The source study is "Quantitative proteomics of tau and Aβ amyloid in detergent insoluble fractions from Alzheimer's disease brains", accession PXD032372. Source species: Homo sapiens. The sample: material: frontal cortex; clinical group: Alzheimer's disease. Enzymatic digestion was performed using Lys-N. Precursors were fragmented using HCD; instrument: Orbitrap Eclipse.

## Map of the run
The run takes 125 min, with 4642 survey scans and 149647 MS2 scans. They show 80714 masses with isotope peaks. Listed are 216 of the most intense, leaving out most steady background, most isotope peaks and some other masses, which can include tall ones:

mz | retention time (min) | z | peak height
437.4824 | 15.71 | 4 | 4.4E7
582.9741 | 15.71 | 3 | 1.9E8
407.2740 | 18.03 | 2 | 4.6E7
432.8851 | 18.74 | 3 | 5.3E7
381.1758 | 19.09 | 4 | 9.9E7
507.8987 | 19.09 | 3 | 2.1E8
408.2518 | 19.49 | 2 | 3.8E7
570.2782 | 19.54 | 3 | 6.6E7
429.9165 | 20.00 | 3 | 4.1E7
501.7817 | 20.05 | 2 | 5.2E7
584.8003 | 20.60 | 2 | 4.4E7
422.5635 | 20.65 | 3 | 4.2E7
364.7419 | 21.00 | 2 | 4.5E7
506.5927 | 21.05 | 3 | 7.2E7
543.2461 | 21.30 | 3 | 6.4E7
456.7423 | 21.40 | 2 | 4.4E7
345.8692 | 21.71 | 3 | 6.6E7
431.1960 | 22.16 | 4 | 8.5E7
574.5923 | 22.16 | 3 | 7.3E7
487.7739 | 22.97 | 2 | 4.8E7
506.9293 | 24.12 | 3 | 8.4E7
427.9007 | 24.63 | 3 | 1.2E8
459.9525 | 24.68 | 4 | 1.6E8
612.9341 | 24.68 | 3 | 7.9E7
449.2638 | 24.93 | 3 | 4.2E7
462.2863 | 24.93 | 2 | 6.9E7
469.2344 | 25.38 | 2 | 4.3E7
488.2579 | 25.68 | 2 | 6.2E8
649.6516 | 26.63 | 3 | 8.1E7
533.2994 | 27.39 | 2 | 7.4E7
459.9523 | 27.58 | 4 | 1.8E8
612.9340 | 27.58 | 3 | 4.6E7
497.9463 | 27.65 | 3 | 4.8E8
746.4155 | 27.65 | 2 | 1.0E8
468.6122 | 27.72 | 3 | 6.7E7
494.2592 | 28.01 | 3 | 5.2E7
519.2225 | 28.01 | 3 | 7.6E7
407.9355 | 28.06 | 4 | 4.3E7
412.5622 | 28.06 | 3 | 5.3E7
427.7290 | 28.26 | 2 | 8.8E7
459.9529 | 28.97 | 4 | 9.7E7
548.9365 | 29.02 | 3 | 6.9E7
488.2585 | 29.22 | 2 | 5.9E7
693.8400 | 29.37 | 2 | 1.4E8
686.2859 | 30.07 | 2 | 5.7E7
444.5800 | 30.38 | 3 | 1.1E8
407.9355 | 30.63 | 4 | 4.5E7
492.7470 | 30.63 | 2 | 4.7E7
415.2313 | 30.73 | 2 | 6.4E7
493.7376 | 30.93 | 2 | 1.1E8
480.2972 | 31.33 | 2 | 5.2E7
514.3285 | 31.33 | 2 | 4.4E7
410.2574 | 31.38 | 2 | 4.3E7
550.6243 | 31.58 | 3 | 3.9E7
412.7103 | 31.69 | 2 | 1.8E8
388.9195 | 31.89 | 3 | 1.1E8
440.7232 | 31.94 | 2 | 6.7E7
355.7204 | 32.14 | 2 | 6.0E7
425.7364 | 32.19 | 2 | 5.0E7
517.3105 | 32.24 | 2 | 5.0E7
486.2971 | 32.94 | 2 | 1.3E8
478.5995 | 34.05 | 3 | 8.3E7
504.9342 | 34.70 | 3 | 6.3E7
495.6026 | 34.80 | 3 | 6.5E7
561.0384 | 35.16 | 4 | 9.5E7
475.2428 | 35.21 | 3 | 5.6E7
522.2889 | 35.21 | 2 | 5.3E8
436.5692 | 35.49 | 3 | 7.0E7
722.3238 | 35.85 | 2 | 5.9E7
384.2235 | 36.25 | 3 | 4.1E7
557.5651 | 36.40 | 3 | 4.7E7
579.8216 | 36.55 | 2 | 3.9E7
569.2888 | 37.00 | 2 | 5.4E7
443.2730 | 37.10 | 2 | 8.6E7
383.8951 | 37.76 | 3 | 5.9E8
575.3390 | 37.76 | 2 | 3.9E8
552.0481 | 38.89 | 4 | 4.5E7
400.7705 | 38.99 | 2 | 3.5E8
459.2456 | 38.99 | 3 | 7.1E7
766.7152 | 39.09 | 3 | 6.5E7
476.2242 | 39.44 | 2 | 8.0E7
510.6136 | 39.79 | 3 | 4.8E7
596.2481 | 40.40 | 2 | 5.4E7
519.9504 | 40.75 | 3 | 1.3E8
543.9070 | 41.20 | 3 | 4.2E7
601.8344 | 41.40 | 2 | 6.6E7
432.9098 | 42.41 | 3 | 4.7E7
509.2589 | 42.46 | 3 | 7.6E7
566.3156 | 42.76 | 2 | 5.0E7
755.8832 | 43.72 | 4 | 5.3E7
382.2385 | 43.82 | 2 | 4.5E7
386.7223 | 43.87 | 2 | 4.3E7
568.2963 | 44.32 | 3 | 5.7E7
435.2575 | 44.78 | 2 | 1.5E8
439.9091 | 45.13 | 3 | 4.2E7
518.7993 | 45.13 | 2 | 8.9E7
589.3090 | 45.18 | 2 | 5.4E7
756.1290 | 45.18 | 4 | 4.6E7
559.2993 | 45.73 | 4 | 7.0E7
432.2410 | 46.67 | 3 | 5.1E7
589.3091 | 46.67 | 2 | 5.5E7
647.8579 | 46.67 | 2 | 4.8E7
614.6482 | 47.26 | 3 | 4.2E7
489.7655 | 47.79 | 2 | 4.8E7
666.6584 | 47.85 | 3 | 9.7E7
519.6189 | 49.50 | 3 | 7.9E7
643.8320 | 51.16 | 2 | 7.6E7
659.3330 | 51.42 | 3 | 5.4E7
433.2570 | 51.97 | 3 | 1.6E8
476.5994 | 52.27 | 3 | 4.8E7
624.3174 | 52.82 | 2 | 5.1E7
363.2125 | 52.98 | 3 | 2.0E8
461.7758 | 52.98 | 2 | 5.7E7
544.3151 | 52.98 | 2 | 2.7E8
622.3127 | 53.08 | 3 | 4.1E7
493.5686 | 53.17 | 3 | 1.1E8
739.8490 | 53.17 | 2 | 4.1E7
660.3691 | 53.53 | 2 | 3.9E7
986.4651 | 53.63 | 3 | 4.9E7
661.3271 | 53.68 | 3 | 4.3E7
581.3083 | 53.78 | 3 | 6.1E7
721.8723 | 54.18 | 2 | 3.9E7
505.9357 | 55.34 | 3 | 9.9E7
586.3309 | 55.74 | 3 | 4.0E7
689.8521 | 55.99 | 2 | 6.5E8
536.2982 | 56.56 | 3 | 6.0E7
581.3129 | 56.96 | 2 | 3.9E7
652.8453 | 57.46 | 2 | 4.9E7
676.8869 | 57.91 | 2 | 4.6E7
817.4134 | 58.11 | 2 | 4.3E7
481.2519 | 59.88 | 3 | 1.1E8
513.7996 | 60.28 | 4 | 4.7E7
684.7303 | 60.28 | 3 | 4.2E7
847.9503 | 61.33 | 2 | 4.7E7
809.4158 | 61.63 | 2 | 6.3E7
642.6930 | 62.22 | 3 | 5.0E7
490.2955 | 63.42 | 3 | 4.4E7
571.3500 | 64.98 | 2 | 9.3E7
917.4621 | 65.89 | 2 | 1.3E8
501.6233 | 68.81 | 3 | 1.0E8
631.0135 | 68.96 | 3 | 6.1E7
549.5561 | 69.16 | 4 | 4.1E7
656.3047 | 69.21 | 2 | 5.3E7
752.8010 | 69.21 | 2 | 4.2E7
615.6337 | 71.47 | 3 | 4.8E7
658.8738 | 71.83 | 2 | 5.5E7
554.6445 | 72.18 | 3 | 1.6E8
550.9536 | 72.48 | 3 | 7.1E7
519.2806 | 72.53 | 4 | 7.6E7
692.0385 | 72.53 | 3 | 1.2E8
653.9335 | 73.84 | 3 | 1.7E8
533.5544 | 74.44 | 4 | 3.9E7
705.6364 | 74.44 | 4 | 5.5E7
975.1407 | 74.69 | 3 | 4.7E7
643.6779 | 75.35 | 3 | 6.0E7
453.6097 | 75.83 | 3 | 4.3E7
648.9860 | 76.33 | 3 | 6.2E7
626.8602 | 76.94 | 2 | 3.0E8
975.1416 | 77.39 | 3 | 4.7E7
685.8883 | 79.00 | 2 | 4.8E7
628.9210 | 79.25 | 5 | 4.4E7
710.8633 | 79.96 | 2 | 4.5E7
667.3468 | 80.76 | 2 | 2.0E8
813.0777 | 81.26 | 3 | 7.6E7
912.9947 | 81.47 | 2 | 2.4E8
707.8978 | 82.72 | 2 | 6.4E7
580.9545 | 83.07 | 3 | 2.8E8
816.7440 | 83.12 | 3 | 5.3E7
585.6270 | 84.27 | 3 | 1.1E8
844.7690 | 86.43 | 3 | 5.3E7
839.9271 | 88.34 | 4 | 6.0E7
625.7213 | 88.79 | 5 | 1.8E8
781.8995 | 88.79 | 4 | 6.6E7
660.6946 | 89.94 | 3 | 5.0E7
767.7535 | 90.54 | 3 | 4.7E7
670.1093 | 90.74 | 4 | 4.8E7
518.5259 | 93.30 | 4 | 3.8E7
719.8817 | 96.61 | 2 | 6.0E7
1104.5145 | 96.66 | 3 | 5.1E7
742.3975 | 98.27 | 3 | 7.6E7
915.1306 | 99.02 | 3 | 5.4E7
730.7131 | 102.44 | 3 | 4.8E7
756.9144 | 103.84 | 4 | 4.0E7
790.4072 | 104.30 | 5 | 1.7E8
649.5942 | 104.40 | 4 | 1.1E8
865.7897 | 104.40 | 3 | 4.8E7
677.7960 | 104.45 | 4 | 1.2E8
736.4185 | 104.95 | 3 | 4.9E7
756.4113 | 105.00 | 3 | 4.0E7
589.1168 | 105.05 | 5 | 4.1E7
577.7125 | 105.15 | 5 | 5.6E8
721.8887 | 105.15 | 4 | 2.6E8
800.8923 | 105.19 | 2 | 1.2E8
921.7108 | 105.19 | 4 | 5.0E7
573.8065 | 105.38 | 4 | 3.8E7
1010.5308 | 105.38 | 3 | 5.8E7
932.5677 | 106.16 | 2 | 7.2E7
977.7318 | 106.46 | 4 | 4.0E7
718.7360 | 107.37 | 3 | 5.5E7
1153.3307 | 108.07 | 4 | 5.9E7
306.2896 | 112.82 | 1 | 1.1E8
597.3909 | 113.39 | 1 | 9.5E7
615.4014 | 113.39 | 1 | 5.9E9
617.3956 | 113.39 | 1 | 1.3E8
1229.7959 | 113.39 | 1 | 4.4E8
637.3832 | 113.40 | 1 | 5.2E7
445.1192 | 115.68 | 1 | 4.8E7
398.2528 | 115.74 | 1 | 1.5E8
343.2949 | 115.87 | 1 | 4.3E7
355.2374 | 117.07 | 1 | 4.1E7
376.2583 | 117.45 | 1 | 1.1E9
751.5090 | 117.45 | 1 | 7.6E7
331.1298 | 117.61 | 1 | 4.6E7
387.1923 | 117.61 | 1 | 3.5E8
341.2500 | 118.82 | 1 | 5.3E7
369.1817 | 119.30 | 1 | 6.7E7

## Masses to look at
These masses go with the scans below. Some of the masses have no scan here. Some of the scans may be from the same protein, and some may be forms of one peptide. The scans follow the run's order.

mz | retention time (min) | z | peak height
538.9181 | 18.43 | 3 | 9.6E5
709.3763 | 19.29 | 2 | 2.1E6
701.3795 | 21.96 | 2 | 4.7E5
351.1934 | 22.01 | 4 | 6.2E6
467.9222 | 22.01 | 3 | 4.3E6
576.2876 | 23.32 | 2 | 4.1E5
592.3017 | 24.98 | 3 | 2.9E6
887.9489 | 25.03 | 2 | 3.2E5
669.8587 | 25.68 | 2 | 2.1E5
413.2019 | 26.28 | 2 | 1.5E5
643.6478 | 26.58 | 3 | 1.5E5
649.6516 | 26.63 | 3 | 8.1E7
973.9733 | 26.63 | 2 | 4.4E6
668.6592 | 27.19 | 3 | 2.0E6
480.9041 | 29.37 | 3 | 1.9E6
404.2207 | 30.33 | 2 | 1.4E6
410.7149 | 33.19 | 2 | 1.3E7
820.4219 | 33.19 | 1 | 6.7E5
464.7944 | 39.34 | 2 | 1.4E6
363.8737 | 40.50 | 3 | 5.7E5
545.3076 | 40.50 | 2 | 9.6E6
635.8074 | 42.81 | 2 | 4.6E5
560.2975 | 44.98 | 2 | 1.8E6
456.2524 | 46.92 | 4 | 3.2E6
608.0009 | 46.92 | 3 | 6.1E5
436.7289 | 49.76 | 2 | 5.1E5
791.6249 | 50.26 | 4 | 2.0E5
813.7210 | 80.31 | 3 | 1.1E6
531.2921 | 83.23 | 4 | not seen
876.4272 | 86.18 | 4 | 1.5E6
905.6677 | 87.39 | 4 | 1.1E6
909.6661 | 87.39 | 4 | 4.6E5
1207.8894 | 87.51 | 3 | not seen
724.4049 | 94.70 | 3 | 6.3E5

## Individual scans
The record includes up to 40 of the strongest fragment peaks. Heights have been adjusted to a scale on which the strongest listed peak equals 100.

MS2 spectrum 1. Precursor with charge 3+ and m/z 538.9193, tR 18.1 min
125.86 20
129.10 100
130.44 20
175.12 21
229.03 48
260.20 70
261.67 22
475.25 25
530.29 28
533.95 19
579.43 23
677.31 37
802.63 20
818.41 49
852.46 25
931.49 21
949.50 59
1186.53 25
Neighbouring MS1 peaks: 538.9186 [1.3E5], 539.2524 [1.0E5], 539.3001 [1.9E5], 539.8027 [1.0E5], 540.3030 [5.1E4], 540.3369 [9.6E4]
Match: unidentified

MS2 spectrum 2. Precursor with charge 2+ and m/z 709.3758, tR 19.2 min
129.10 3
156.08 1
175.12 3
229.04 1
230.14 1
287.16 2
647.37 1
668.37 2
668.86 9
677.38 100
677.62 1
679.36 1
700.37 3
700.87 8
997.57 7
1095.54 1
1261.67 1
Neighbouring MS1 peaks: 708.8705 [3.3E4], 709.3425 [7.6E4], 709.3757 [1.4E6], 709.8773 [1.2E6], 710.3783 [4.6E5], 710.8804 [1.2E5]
Match: KIQASFRGHM[Oxidation]AR
Confidence in the match: low, 60%
Protein: Neurogranin (NRGN, Q92686), if the peptide is right
Fragment annotation: 175.12 is y1 | 677.38 is prec-CH4SO^2+ | 700.37 is prec-H2O^2+ | 700.87 is prec-NH3^2+

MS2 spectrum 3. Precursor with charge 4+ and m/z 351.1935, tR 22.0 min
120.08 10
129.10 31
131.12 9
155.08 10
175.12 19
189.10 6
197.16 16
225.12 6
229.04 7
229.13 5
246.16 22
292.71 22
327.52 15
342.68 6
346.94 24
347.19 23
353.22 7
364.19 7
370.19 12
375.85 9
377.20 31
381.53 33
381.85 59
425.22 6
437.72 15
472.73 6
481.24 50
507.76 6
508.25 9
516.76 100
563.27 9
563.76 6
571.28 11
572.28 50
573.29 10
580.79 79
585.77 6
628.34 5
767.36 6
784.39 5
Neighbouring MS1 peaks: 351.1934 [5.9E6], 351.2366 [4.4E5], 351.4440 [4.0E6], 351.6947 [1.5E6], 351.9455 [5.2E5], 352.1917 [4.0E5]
Match: KIQASFRGHMAR
Confidence in the match: very high, 99%
Protein: Neurogranin (NRGN, Q92686)
Fragment annotation: 175.12 is y1 | 246.16 is y2 | 377.20 is y3 | 189.10 is y3^2+ | 571.28 is y5 | 364.19 is y6^2+ | 437.72 is y7^2+ | 481.24 is y8^2+ | 516.76 is y9^2+ | 580.79 is y10^2+ | 425.22 is y11^3+ | 229.13 is y2-NH3 | 472.73 is y8-NH3^2+ | 508.25 is y9-NH3^2+ | 572.28 is y10-NH3^2+ | 353.22 is b3-NH3 | 346.94 is prec-NH3^4+ | 120.08 is imm(F) | 347.19 is prec-NH3^4+ isotope

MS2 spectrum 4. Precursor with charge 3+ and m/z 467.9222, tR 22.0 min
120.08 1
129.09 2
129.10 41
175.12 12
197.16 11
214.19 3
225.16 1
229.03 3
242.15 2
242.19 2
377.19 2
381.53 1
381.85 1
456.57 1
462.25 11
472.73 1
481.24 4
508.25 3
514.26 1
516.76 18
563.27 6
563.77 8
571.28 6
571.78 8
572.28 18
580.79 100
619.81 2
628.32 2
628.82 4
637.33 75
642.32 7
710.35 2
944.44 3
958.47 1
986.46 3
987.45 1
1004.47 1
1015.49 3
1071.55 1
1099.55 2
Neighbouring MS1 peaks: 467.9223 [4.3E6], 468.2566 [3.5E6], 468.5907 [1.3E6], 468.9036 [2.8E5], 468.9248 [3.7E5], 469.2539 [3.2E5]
Same neutral mass as scan 3, in a different charge state and at about the same time. Recurring here: scan 3's y1, y3, y5, y8^2+, y9^2+ and y10^2+.
Match: KIQASFRGHMAR
Confidence in the match: very high, 99%
Protein: Neurogranin (NRGN, Q92686)
Fragment annotation: 175.12 is y1 | 377.19 is y3 | 514.26 is y4 | 571.28 is y5 | 481.24 is y8^2+ | 516.76 is y9^2+ | 580.79 is y10^2+ | 637.33 is y11^2+ | 242.19 is b2 | 710.35 is y6-NH3 | 472.73 is y8-NH3^2+ | 1015.49 is y9-NH3 | 508.25 is y9-NH3^2+ | 571.78 is y10-H2O^2+ | 572.28 is y10-NH3^2+ | 628.32 is y11-H2O^2+ | 628.82 is y11-NH3^2+ | 225.16 is b2-NH3 | 214.19 is a2 | 462.25 is prec-NH3^3+ | 242.15 is int. IQ | 120.08 is imm(F)

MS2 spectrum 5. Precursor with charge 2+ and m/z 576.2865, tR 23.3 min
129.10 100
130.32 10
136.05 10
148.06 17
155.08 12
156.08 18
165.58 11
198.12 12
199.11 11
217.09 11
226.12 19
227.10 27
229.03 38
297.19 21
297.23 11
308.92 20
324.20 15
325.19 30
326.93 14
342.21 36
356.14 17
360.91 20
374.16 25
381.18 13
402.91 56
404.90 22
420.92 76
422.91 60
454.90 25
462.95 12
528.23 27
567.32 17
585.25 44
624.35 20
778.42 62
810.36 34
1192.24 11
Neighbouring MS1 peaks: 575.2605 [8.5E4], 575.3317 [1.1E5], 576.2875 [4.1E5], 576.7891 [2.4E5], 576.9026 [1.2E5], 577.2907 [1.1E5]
Match: KVNPQGPGPEE
Confidence in the match: very high, 99%
Protein: Glypican-1 (GPC1, P35052)
Fragment annotation: 148.06 is y1 | 374.16 is y3 | 528.23 is y5 | 585.25 is y6 | 810.36 is y8 | 342.21 is b3 | 567.32 is b5 | 624.35 is b6 | 778.42 is b8 | 356.14 is y3-H2O | 324.20 is b3-H2O | 325.19 is b3-NH3 | 381.18 is int. PGPE

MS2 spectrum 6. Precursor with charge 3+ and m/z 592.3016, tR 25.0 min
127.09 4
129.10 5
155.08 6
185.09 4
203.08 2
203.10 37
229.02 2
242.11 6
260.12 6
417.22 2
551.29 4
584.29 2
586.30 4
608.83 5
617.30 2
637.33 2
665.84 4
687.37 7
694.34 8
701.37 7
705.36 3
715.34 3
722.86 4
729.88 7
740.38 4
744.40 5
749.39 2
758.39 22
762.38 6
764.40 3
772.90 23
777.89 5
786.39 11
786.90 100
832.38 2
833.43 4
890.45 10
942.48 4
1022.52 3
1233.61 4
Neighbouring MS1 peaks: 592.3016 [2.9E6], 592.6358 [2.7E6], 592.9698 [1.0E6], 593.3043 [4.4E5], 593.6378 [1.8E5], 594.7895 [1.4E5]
Match: KGPGPGGPGGAGVARGGAGGGPS
Confidence in the match: very high, 99%
Protein: Neurogranin (NRGN, Q92686)
Fragment annotation: 203.10 is y2 | 260.12 is y3 | 715.34 is y9 | 786.39 is y10 | 942.48 is y12 | 551.29 is b7 | 705.36 is b9 | 762.38 is b10 | 833.43 is b11 | 417.22 is b11^2+ | 890.45 is b12 | 608.83 is b15^2+ | 665.84 is b17^2+ | 701.37 is b18^2+ | 729.88 is b19^2+ | 758.39 is b20^2+ | 786.90 is b21^2+ | 185.09 is y2-H2O | 242.11 is y3-H2O | 749.39 is b20-H2O^2+ | 777.89 is b21-H2O^2+ | 586.30 is prec-H2O^3+ | 127.09 is int. GP-CO | 155.08 is int. GP

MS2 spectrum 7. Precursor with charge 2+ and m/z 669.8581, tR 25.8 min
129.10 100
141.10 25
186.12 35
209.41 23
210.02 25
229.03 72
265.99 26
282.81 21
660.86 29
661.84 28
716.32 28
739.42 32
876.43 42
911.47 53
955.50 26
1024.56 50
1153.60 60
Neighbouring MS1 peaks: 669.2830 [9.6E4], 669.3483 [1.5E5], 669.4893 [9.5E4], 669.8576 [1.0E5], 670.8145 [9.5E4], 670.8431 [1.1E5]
Match: unknown

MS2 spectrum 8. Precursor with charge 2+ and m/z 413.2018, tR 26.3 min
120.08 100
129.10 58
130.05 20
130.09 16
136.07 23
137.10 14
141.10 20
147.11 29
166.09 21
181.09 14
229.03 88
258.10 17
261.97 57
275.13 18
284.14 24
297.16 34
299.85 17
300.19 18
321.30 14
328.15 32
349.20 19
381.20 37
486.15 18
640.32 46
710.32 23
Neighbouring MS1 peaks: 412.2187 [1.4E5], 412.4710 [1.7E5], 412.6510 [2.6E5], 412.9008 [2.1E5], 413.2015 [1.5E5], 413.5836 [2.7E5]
Match: no confident match

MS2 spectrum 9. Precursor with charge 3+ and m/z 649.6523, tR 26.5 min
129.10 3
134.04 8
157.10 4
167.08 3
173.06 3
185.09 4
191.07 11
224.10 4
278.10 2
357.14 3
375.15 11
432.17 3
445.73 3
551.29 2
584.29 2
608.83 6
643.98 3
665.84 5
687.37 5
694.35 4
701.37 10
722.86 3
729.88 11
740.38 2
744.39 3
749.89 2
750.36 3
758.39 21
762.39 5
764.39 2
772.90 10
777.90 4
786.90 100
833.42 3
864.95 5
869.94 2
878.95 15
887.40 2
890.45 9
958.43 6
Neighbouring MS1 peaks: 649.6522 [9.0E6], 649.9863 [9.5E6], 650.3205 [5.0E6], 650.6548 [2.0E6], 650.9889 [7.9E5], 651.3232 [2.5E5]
Against scan 6, this peptide measures about 172.05 Da heavier. The peaks in common include that scan's b11, b12, b15^2+, b17^2+, b18^2+, b19^2+, b20^2+ and b21^2+. Shifted by that mass: scan 6's y2 to 375.15 (y4 here), y3 to 432.17 (y5 here), y9 to 887.40 (y11 here), y10 to 958.43 (y12 here).
Match: KGPGPGGPGGAGVARGGAGGGPSGD
Confidence in the match: very high, 99%
Protein: Neurogranin (NRGN, Q92686)
Fragment annotation: 134.04 is y1 | 191.07 is y2 | 278.10 is y3 | 375.15 is y4 | 432.17 is y5 | 887.40 is y11 | 958.43 is y12 | 551.29 is b7 | 762.39 is b10 | 833.42 is b11 | 890.45 is b12 | 445.73 is b12^2+ | 608.83 is b15^2+ | 665.84 is b17^2+ | 701.37 is b18^2+ | 729.88 is b19^2+ | 758.39 is b20^2+ | 786.90 is b21^2+ | 878.95 is b23^2+ | 173.06 is y2-H2O | 357.14 is y4-H2O | 777.90 is b21-H2O^2+ | 869.94 is b23-H2O^2+ | 129.10 is int. GV-CO | 157.10 is int. GV | 167.08 is int. PS-H2O | 185.09 is int. PS

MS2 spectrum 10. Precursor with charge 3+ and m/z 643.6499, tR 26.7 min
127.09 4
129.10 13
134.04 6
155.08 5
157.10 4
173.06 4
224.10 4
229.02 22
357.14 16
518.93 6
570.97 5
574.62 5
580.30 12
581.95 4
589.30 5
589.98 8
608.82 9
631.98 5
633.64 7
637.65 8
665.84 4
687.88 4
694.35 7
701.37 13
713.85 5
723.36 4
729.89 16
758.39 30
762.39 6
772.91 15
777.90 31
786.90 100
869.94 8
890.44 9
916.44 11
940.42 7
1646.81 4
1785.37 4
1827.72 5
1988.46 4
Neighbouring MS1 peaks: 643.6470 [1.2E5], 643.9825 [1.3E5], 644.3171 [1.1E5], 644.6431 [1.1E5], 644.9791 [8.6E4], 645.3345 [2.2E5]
Match: KGPGPGGPGGAGVARGGAGGGPS[Dehydrated]GD
Confidence in the match: low, 40%
Protein: Neurogranin (NRGN, Q92686), if the peptide is right
Fragment annotation: 134.04 is y1 | 357.14 is y4 | 940.42 is y12 | 762.39 is b10 | 890.44 is b12 | 608.82 is b15^2+ | 665.84 is b17^2+ | 701.37 is b18^2+ | 729.89 is b19^2+ | 758.39 is b20^2+ | 786.90 is b21^2+ | 869.94 is b23^2+ | 173.06 is y2-H2O | 777.90 is b21-H2O^2+ | 637.65 is prec-H2O^3+ | 129.10 is int. GV-CO | 155.08 is int. GP | 157.10 is int. GV | 224.10 is int. GPS[Dehydrated]

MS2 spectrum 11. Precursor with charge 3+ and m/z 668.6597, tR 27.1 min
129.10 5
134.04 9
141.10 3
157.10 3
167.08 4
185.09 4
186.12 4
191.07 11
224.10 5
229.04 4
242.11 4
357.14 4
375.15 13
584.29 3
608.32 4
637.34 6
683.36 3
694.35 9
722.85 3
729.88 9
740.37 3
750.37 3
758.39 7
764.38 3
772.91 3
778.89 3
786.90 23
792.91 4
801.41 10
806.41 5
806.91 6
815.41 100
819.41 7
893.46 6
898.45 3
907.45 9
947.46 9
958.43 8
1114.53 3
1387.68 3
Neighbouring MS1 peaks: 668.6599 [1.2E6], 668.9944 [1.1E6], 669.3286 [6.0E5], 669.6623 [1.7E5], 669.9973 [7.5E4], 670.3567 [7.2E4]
Match: K[Carbamidomethyl]GPGPGGPGGAGVARGGAGGGPSGD
Confidence in the match: very low, 25%
Next best: [Carbamidomethyl]-KGPGPGGPGGAGVARGGAGGGPSGD - very low, 10%
Same sequence; the site is what is uncertain.
Protein: Neurogranin (NRGN, Q92686), if the peptide is right
Fragment annotation for the first candidate: 134.04 is y1 | 191.07 is y2 | 375.15 is y4 | 958.43 is y12 | 1114.53 is y14 | 608.32 is b7 | 819.41 is b10 | 947.46 is b12 | 637.34 is b15^2+ | 729.88 is b18^2+ | 758.39 is b19^2+ | 786.90 is b20^2+ | 815.41 is b21^2+ | 907.45 is b23^2+ | 357.14 is y4-H2O | 806.41 is b21-H2O^2+ | 806.91 is b21-NH3^2+ | 898.45 is b23-H2O^2+ | 129.10 is int. GV-CO | 157.10 is int. GV | 167.08 is int. PS-H2O | 185.09 is int. PS | 224.10 is int. GPS-H2O | 242.11 is int. GPS

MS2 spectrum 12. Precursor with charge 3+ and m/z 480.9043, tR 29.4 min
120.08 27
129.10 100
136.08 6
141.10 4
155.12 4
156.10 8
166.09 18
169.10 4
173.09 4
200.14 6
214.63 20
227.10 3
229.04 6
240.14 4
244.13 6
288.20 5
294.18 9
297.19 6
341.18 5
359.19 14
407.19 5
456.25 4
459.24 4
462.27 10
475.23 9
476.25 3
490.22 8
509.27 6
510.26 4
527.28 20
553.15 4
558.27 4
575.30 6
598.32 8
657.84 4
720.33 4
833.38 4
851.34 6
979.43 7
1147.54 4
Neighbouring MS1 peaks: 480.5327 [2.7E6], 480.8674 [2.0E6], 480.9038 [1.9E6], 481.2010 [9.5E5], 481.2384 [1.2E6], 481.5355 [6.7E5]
Match: KDYKAEEDPAKF
Confidence in the match: high, 90%
Protein: Phosphatidylinositol transfer protein alpha isoform (PITPNA, Q00169)
Fragment annotation: 166.09 is y1 | 294.18 is y2 | 462.27 is y4 | 244.13 is b2 | 407.19 is b3 | 979.43 is b8 | 490.22 is b8^2+ | 227.10 is b2-NH3 | 475.23 is prec-NH3^3+ | 297.19 is int. PAK | 120.08 is imm(F) | 136.08 is imm(Y)

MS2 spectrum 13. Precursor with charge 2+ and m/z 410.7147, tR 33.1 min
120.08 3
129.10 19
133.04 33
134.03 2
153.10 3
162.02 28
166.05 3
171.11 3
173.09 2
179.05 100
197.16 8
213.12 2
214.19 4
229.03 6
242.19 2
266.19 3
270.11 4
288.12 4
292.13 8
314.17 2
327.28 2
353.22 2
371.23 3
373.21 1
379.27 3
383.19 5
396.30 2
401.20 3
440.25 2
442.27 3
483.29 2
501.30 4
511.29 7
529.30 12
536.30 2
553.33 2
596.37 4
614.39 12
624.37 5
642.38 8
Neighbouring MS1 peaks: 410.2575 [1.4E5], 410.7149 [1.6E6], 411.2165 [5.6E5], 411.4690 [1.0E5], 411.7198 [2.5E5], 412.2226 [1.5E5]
Match: KIEASLC[Carbamidomethyl]
Confidence in the match: high, 85%
Next best: KELASLC[Carbamidomethyl] - very low, 10%
The fragments do not clearly separate these candidates.
Protein: Guanine nucleotide-binding protein G(I)/G(S)/G(O) subunit gamma-3 (GNG3, P63215)
Fragment annotation for the first candidate: 179.05 is y1 | 292.13 is y2 | 242.19 is b2 | 371.23 is b3 | 442.27 is b4 | 529.30 is b5 | 642.38 is b6 | 353.22 is b3-H2O | 213.12 is b4-NH3^2+ | 511.29 is b5-H2O | 624.37 is b6-H2O | 214.19 is a2 | 501.30 is a5 | 614.39 is a6 | 270.11 is int. EAS-H2O | 288.12 is int. EAS | 314.17 is int. IEA | 401.20 is int. IEAS | 133.04 is imm(C(cam))

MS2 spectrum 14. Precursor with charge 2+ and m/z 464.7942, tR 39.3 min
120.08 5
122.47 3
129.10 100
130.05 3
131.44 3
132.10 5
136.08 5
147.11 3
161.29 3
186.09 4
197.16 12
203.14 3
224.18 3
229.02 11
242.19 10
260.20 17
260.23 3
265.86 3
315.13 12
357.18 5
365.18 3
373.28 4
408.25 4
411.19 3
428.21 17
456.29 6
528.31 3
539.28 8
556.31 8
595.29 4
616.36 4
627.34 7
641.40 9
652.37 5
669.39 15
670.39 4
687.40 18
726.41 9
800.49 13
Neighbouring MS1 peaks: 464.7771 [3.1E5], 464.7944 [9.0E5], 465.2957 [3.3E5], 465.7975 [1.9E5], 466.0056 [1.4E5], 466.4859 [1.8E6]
Match: KIANELKL
Confidence in the match: very high, 99%
Protein: Serine/threonine-protein kinase MARK2 (MARK2, Q7KZI7) (or a close relative)
Fragment annotation: 132.10 is y1 | 260.20 is y2 | 373.28 is y3 | 616.36 is y5 | 687.40 is y6 | 800.49 is y7 | 242.19 is b2 | 556.31 is b5 | 669.39 is b6 | 670.39 is y6-NH3 | 224.18 is b2-H2O | 539.28 is b5-NH3 | 652.37 is b6-NH3 | 528.31 is a5 | 641.40 is a6 | 456.29 is prec-NH3^2+ | 315.13 is int. ANE | 357.18 is int. NEL | 428.21 is int. IANE

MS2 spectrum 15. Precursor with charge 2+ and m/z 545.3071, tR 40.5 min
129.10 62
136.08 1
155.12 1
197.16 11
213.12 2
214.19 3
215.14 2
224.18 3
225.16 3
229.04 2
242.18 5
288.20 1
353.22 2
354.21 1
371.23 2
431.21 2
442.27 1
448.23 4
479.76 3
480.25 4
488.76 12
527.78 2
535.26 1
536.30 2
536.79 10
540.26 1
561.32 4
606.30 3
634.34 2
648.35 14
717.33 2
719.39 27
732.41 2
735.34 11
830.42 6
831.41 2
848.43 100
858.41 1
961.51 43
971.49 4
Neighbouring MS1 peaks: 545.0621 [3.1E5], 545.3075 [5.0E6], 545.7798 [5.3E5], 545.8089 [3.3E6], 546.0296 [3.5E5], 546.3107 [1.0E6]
Against scan 13, the neutral mass is about 269.18 Da heavier. The peaks in common include scan 13's b2, b3 and b4. Moved by the same mass: scan 13's y1 to 448.23 (y3 here), y2 to 561.32 (y4 here).
Match: KIEASLC[Carbamidomethyl]RI
Confidence in the match: very high, 99%
Protein: Guanine nucleotide-binding protein G(I)/G(S)/G(O) subunit gamma-3 (GNG3, P63215)
Fragment annotation: 288.20 is y2 | 448.23 is y3 | 561.32 is y4 | 648.35 is y5 | 719.39 is y6 | 848.43 is y7 | 961.51 is y8 | 242.18 is b2 | 371.23 is b3 | 442.27 is b4 | 479.76 is b8^2+ | 431.21 is y3-NH3 | 830.42 is y7-H2O | 831.41 is y7-NH3 | 224.18 is b2-H2O | 225.16 is b2-NH3 | 353.22 is b3-H2O | 354.21 is b3-NH3 | 213.12 is b4-NH3^2+ | 214.19 is a2 | 536.30 is prec-H2O^2+ | 536.79 is prec-NH3^2+

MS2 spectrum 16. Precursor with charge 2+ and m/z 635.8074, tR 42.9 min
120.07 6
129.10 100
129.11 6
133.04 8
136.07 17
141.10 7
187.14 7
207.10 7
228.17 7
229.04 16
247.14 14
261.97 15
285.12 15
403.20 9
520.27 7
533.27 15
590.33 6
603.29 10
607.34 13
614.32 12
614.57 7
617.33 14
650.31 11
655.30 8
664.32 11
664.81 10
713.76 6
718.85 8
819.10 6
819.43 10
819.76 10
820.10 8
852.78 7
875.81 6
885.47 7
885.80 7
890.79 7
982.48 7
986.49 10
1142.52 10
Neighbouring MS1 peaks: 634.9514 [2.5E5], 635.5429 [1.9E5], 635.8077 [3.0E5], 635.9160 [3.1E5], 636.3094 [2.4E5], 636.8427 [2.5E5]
Match: KC[Carbamidomethyl]DLVLDAAHE
Confidence in the match: high, 90%
Protein: Ataxin-2 (ATXN2, Q99700)
Fragment annotation: 285.12 is y2 | 655.30 is y6 | 982.48 is y9 | 1142.52 is y10 | 986.49 is b9 | 133.04 is imm(C(cam))

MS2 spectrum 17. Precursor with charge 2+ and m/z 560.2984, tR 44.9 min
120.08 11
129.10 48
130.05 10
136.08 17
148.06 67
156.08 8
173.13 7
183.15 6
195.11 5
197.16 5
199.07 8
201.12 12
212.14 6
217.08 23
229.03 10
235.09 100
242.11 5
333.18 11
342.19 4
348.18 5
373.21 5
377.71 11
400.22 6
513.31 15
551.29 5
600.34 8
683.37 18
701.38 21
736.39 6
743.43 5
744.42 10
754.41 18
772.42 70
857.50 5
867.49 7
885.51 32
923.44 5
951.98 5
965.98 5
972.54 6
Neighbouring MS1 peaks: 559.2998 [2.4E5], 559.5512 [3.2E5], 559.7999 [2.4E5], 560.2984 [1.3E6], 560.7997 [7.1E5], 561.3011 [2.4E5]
Match: KEAALSTALSE
Confidence in the match: very high, 99%
Protein: Prelamin-A/C (LMNA, P02545)
Fragment annotation: 148.06 is y1 | 235.09 is y2 | 348.18 is y3 | 400.22 is b4 | 513.31 is b5 | 600.34 is b6 | 701.38 is b7 | 772.42 is b8 | 885.51 is b9 | 972.54 is b10 | 130.05 is y1-H2O | 217.08 is y2-H2O | 683.37 is b7-H2O | 342.19 is b7-H2O^2+ | 754.41 is b8-H2O | 377.71 is b8-H2O^2+ | 867.49 is b9-H2O | 744.42 is a8 | 551.29 is prec-H2O^2+ | 173.13 is int. LS-CO | 201.12 is int. LS | 373.21 is int. ALST

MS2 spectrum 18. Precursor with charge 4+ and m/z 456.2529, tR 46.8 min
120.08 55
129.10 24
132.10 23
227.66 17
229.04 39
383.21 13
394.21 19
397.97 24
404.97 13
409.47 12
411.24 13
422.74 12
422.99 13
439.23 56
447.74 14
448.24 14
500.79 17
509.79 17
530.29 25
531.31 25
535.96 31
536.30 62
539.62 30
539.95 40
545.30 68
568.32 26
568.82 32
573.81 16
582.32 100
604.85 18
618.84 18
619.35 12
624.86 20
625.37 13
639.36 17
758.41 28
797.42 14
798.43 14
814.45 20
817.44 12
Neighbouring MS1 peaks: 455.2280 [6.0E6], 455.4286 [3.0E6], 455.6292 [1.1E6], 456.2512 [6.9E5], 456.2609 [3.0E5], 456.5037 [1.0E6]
Match: KRTLEGELHDLRGQVA
Confidence in the match: high, 90%
Protein: Prelamin-A/C (LMNA, P02545)
Fragment annotation: 758.41 is y7 | 448.24 is y8^2+ | 814.45 is b7 | 817.44 is b14^2+ | 545.30 is b14^3+ | 439.23 is y8-H2O^2+ | 797.42 is b7-NH3

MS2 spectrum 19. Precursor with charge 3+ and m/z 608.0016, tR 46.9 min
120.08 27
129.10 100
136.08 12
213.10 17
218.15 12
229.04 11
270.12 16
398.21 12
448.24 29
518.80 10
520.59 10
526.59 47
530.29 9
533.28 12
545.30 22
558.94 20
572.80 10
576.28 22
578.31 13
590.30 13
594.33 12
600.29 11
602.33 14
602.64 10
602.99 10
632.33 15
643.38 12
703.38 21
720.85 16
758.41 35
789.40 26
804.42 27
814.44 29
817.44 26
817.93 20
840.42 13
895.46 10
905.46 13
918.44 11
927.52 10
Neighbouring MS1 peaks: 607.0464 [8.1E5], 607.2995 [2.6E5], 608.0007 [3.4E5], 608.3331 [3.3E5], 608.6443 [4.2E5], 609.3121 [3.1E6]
Same neutral mass as scan 18, at another charge and at about the same time. Recurring here: that scan's b7, b14^2+, y7 and y8^2+.
Match: KRTLEGELHDLRGQVA
Confidence in the match: high, 90%
Protein: Prelamin-A/C (LMNA, P02545)
Fragment annotation: 530.29 is y5 | 643.38 is y6 | 758.41 is y7 | 895.46 is y8 | 448.24 is y8^2+ | 814.44 is b7 | 927.52 is b8 | 590.30 is b10^2+ | 817.44 is b14^2+ | 602.33 is prec-NH3^3+
Another precursor seems to contribute: KLGVEFDETTADDRKV, 3+, precursor 608.31. Ions: 632.33 is y5 | 804.42 is y7 | 905.46 is y8 | 918.44 is b8

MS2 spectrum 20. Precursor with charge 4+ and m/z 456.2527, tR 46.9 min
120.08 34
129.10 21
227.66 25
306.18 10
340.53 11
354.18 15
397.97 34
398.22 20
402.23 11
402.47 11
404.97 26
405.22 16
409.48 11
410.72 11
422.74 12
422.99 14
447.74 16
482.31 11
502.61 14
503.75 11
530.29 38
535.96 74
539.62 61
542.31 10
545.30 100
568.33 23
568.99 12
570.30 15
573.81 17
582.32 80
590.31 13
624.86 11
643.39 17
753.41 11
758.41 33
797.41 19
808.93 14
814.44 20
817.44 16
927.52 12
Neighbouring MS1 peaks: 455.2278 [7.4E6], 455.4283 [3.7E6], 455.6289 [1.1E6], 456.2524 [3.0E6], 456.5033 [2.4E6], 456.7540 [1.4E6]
The same precursor as scan 18 and at about the same time. Recurring here: scan 18's b7, b14^2+, b14^3+ and y7.
Match: KRTLEGELHDLRGQVA
Confidence in the match: high, 90%
Protein: Prelamin-A/C (LMNA, P02545)
Fragment annotation: 643.39 is y6 | 758.41 is y7 | 814.44 is b7 | 927.52 is b8 | 590.31 is b10^2+ | 753.41 is b13^2+ | 502.61 is b13^3+ | 817.44 is b14^2+ | 545.30 is b14^3+ | 482.31 is b4-NH3 | 306.18 is b5-NH3^2+ | 797.41 is b7-NH3 | 808.93 is b14-NH3^2+

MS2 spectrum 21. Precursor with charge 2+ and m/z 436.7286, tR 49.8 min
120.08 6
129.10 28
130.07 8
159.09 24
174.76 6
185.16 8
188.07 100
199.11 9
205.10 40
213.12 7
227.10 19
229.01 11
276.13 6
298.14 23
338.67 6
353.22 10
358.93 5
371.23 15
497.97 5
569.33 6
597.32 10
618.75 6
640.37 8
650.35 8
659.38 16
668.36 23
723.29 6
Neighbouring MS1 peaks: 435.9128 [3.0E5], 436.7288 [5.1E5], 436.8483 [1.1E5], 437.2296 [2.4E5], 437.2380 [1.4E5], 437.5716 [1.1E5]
Match: KLEPEAW
Confidence in the match: high, 95%
Protein: Phosphatidylinositol transfer protein alpha isoform (PITPNA, Q00169)
Fragment annotation: 205.10 is y1 | 276.13 is y2 | 371.23 is b3 | 597.32 is b5 | 668.36 is b6 | 353.22 is b3-H2O | 650.35 is b6-H2O | 569.33 is a5 | 640.37 is a6 | 298.14 is int. PEA | 159.09 is imm(W)

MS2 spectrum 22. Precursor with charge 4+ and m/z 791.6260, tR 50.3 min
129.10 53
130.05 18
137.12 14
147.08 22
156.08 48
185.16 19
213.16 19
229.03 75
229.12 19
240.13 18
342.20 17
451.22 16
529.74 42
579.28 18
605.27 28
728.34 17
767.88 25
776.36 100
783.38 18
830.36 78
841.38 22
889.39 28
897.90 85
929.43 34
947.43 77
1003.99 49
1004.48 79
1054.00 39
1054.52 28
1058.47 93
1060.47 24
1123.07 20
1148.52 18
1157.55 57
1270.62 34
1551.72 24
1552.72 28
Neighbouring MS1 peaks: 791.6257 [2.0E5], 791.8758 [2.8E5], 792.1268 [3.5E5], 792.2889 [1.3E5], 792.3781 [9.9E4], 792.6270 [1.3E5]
Match: KNETGGGEGVEVLVNEPYEKDGEKGQYTH
Confidence in the match: high, 90%
Protein: Phosphatidylinositol transfer protein alpha isoform (PITPNA, Q00169)
Fragment annotation: 156.08 is y1 | 605.27 is y5 | 1551.72 is y13 | 776.36 is y13^2+ | 897.90 is y15^2+ | 947.43 is y16^2+ | 1003.99 is y17^2+ | 830.36 is b9 | 929.43 is b10 | 1058.47 is b11 | 529.74 is b11^2+ | 1157.55 is b12 | 579.28 is b12^2+ | 1270.62 is b13 | 889.39 is y15-NH3^2+ | 185.16 is int. VL-CO | 213.16 is int. VL | 229.12 is int. VE | 342.20 is int. EVL | 1004.48 is y17^2+ isotope | 1552.72 is y13 isotope

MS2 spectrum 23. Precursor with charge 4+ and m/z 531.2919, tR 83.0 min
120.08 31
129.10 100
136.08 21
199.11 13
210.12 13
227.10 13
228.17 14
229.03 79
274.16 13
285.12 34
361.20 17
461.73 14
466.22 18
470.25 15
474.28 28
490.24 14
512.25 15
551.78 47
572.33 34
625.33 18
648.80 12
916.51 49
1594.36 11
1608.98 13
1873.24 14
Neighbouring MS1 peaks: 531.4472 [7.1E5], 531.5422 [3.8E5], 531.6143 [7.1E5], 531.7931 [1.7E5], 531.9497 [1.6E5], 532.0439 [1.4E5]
Match: KVPTFVRMLAPEGALNIHE
Confidence in the match: high, 90%
Protein: Phosphatidylinositol transfer protein alpha isoform (PITPNA, Q00169)
Fragment annotation: 285.12 is y2 | 512.25 is y4 | 625.33 is y5 | 490.24 is y9^2+ | 228.17 is b2 | 572.33 is b10^2+ | 120.08 is imm(F)

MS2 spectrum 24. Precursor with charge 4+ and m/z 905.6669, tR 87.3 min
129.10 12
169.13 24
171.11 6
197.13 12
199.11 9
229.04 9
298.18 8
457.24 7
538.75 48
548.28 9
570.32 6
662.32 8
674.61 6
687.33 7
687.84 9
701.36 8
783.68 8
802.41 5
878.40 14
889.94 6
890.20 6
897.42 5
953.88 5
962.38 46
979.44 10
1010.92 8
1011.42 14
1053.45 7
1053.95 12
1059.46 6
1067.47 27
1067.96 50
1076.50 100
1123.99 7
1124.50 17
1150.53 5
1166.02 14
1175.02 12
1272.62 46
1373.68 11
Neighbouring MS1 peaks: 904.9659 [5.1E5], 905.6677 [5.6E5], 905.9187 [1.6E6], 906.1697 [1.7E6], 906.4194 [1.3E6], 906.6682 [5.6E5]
Match: KAAADLMTYC[Carbamidomethyl]DAHAC[Carbamidomethyl]EDPLITPVPTSENPFRE
Confidence in the match: high, 90%
Protein: Guanine nucleotide-binding protein G(I)/G(S)/G(O) subunit gamma-3 (GNG3, P63215)
Fragment annotation: 548.28 is y4 | 662.32 is y5 | 878.40 is y7 | 979.44 is y8 | 1076.50 is y9 | 538.75 is y9^2+ | 1272.62 is y11 | 1373.68 is y12 | 687.33 is y12^2+ | 457.24 is b5 | 570.32 is b6 | 701.36 is b7 | 802.41 is b8 | 962.38 is b17^2+ | 1010.92 is b18^2+ | 1067.47 is b19^2+ | 1123.99 is b20^2+ | 1059.46 is y9-NH3 | 953.88 is b17-NH3^2+ | 1166.02 is b21-NH3^2+ | 169.13 is int. PV-CO | 171.11 is int. TP-CO | 197.13 is int. PV | 199.11 is int. TP | 298.18 is int. TPV | 687.84 is y12^2+ isotope | 1011.42 is b18^2+ isotope

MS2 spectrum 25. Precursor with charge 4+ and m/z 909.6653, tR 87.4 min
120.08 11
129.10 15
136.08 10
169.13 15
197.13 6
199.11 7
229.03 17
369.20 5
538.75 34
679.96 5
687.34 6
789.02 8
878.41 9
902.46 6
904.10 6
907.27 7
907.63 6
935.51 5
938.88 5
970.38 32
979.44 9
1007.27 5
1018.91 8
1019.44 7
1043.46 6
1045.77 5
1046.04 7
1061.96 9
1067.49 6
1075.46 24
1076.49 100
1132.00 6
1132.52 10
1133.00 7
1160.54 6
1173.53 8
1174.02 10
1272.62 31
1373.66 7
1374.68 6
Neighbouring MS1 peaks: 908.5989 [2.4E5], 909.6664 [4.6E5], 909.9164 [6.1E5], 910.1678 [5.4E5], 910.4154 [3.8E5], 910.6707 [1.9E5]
Compared with scan 24, this peptide measures about 15.99 Da heavier. Shared peaks include scan 24's y7, y8, y9, y9^2+, y11, y12 and y12^2+. Shifted by that mass, divided by the ion's charge: scan 24's b17^2+ to 970.38, b18^2+ to 1018.91, b19^2+ to 1075.46, b20^2+ to 1132.00.
Match: KAAADLM[Oxidation]TYC[Carbamidomethyl]DAHAC[Carbamidomethyl]EDPLITPVPTSENPFRE
Confidence in the match: high, 90%
Protein: Guanine nucleotide-binding protein G(I)/G(S)/G(O) subunit gamma-3 (GNG3, P63215)
Fragment annotation: 878.41 is y7 | 979.44 is y8 | 1076.49 is y9 | 538.75 is y9^2+ | 1272.62 is y11 | 1373.66 is y12 | 687.34 is y12^2+ | 970.38 is b17^2+ | 1018.91 is b18^2+ | 1075.46 is b19^2+ | 1132.00 is b20^2+ | 1173.53 is b21-H2O^2+ | 1174.02 is b21-NH3^2+ | 169.13 is int. PV-CO | 197.13 is int. PV | 199.11 is int. TP | 120.08 is imm(F) | 136.08 is imm(Y) | 1132.52 is b20^2+ isotope

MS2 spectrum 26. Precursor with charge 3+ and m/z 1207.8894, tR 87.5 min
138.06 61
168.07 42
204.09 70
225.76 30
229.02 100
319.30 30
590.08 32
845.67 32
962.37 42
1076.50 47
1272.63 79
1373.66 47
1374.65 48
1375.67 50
Match: KAAADLMTYC[Carbamidomethyl]DAHAC[Carbamidomethyl]EDPLITPVPTSENPFRE selected as M+2
Confidence in the match: low, 60%
Protein: Guanine nucleotide-binding protein G(I)/G(S)/G(O) subunit gamma-3 (GNG3, P63215), if the peptide is right
Fragment annotation: 1076.50 is y9 | 1272.63 is y11 | 1373.66 is y12 | 962.37 is b17^2+

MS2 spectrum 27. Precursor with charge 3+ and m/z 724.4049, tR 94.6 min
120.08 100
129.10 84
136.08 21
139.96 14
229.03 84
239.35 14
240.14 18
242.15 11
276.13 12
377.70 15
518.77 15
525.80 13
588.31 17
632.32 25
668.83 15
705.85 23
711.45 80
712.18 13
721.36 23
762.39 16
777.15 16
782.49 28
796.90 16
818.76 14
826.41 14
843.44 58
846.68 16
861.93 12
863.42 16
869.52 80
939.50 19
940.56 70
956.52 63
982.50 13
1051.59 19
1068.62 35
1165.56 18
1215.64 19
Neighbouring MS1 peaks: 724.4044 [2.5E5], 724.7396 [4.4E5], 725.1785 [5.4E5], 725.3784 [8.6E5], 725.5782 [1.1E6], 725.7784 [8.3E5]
Match: KFTPNPSAIFQASAPRILNV
Confidence in the match: high, 90%
Protein: MAP6 domain-containing protein 1 (MAP6D1, Q9H9H5)
Fragment annotation: 711.45 is y6 | 782.49 is y7 | 869.52 is y8 | 940.56 is y9 | 1068.62 is y10 | 588.31 is b5 | 843.44 is b8 | 956.52 is b9 | 1051.59 is y10-NH3 | 525.80 is y10-H2O^2+ | 377.70 is b7-H2O^2+ | 826.41 is b8-NH3 | 939.50 is b9-NH3 | 276.13 is int. FQ | 120.08 is imm(F)

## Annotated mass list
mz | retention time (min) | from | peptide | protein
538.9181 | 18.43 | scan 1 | unassigned | -
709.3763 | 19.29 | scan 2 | KIQASFRGHM[Oxidation]AR (uncertain) | NRGN, if the peptide is right
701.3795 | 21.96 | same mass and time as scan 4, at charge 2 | KIQASFRGHMAR | NRGN
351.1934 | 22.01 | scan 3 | KIQASFRGHMAR | NRGN
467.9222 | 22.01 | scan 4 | KIQASFRGHMAR | NRGN
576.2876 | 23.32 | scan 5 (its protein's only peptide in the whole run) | KVNPQGPGPEE | GPC1 (rests on one peptide)
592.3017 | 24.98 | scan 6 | KGPGPGGPGGAGVARGGAGGGPS | NRGN
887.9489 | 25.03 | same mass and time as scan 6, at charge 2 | KGPGPGGPGGAGVARGGAGGGPS | NRGN
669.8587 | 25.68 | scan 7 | unassigned | -
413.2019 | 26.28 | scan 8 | unassigned | -
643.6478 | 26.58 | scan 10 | KGPGPGGPGGAGVARGGAGGGPS[Dehydrated]GD (only a guess) | NRGN, if the peptide is right
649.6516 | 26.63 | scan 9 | KGPGPGGPGGAGVARGGAGGGPSGD | NRGN
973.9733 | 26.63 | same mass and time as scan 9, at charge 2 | KGPGPGGPGGAGVARGGAGGGPSGD | NRGN
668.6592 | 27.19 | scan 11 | K[Carbamidomethyl]GPGPGGPGGAGVARGGAGGGPSGD (only a guess) | NRGN, if the peptide is right
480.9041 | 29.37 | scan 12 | KDYKAEEDPAKF | PITPNA
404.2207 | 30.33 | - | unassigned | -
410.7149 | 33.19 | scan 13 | KIEASLC[Carbamidomethyl] | GNG3
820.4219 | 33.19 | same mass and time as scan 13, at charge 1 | KIEASLC[Carbamidomethyl] | GNG3
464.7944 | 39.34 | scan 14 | KIANELKL | MARK2 (or a close relative)
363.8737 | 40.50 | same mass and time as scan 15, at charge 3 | KIEASLC[Carbamidomethyl]RI | GNG3
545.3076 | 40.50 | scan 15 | KIEASLC[Carbamidomethyl]RI | GNG3
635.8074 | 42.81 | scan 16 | KC[Carbamidomethyl]DLVLDAAHE | ATXN2
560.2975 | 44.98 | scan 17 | KEAALSTALSE | LMNA
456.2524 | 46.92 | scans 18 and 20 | KRTLEGELHDLRGQVA | LMNA
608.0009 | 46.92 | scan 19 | KRTLEGELHDLRGQVA | LMNA
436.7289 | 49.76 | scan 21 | KLEPEAW | PITPNA
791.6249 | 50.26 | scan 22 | KNETGGGEGVEVLVNEPYEKDGEKGQYTH | PITPNA
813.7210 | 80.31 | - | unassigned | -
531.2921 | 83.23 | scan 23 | KVPTFVRMLAPEGALNIHE | PITPNA
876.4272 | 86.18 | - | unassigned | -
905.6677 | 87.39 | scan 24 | KAAADLMTYC[Carbamidomethyl]DAHAC[Carbamidomethyl]EDPLITPVPTSENPFRE | GNG3
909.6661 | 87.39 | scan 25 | KAAADLM[Oxidation]TYC[Carbamidomethyl]DAHAC[Carbamidomethyl]EDPLITPVPTSENPFRE | GNG3
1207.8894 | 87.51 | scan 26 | KAAADLMTYC[Carbamidomethyl]DAHAC[Carbamidomethyl]EDPLITPVPTSENPFRE selected as M+2 (uncertain) | GNG3, if the peptide is right
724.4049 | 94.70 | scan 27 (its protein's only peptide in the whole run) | KFTPNPSAIFQASAPRILNV | MAP6D1 (rests on one peptide)

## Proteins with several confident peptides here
- Scans 3, 4, 6 and 9: 3 peptides of Neurogranin (NRGN, Q92686). These scans cover residues 32-43 and 54-78 of its 78 residues. Scans 2, 10 and 11 may belong here too.
- Scans 12, 21, 22 and 23: 4 peptides of Phosphatidylinositol transfer protein alpha isoform (PITPNA, Q00169). These scans cover residues 31-59, 67-85, 127-133 and 152-163 of its 270 residues.
- Scans 13, 15, 24 and 25: 3 peptides of Guanine nucleotide-binding protein G(I)/G(S)/G(O) subunit gamma-3 (GNG3, P63215). These scans cover residues 24-32 and 36-67 of its 75 residues. Scan 26 may belong here too.
- Scans 17, 18, 19 and 20: 2 peptides of Prelamin-A/C (LMNA, P02545). These scans cover residues 144-170 of its 664 residues.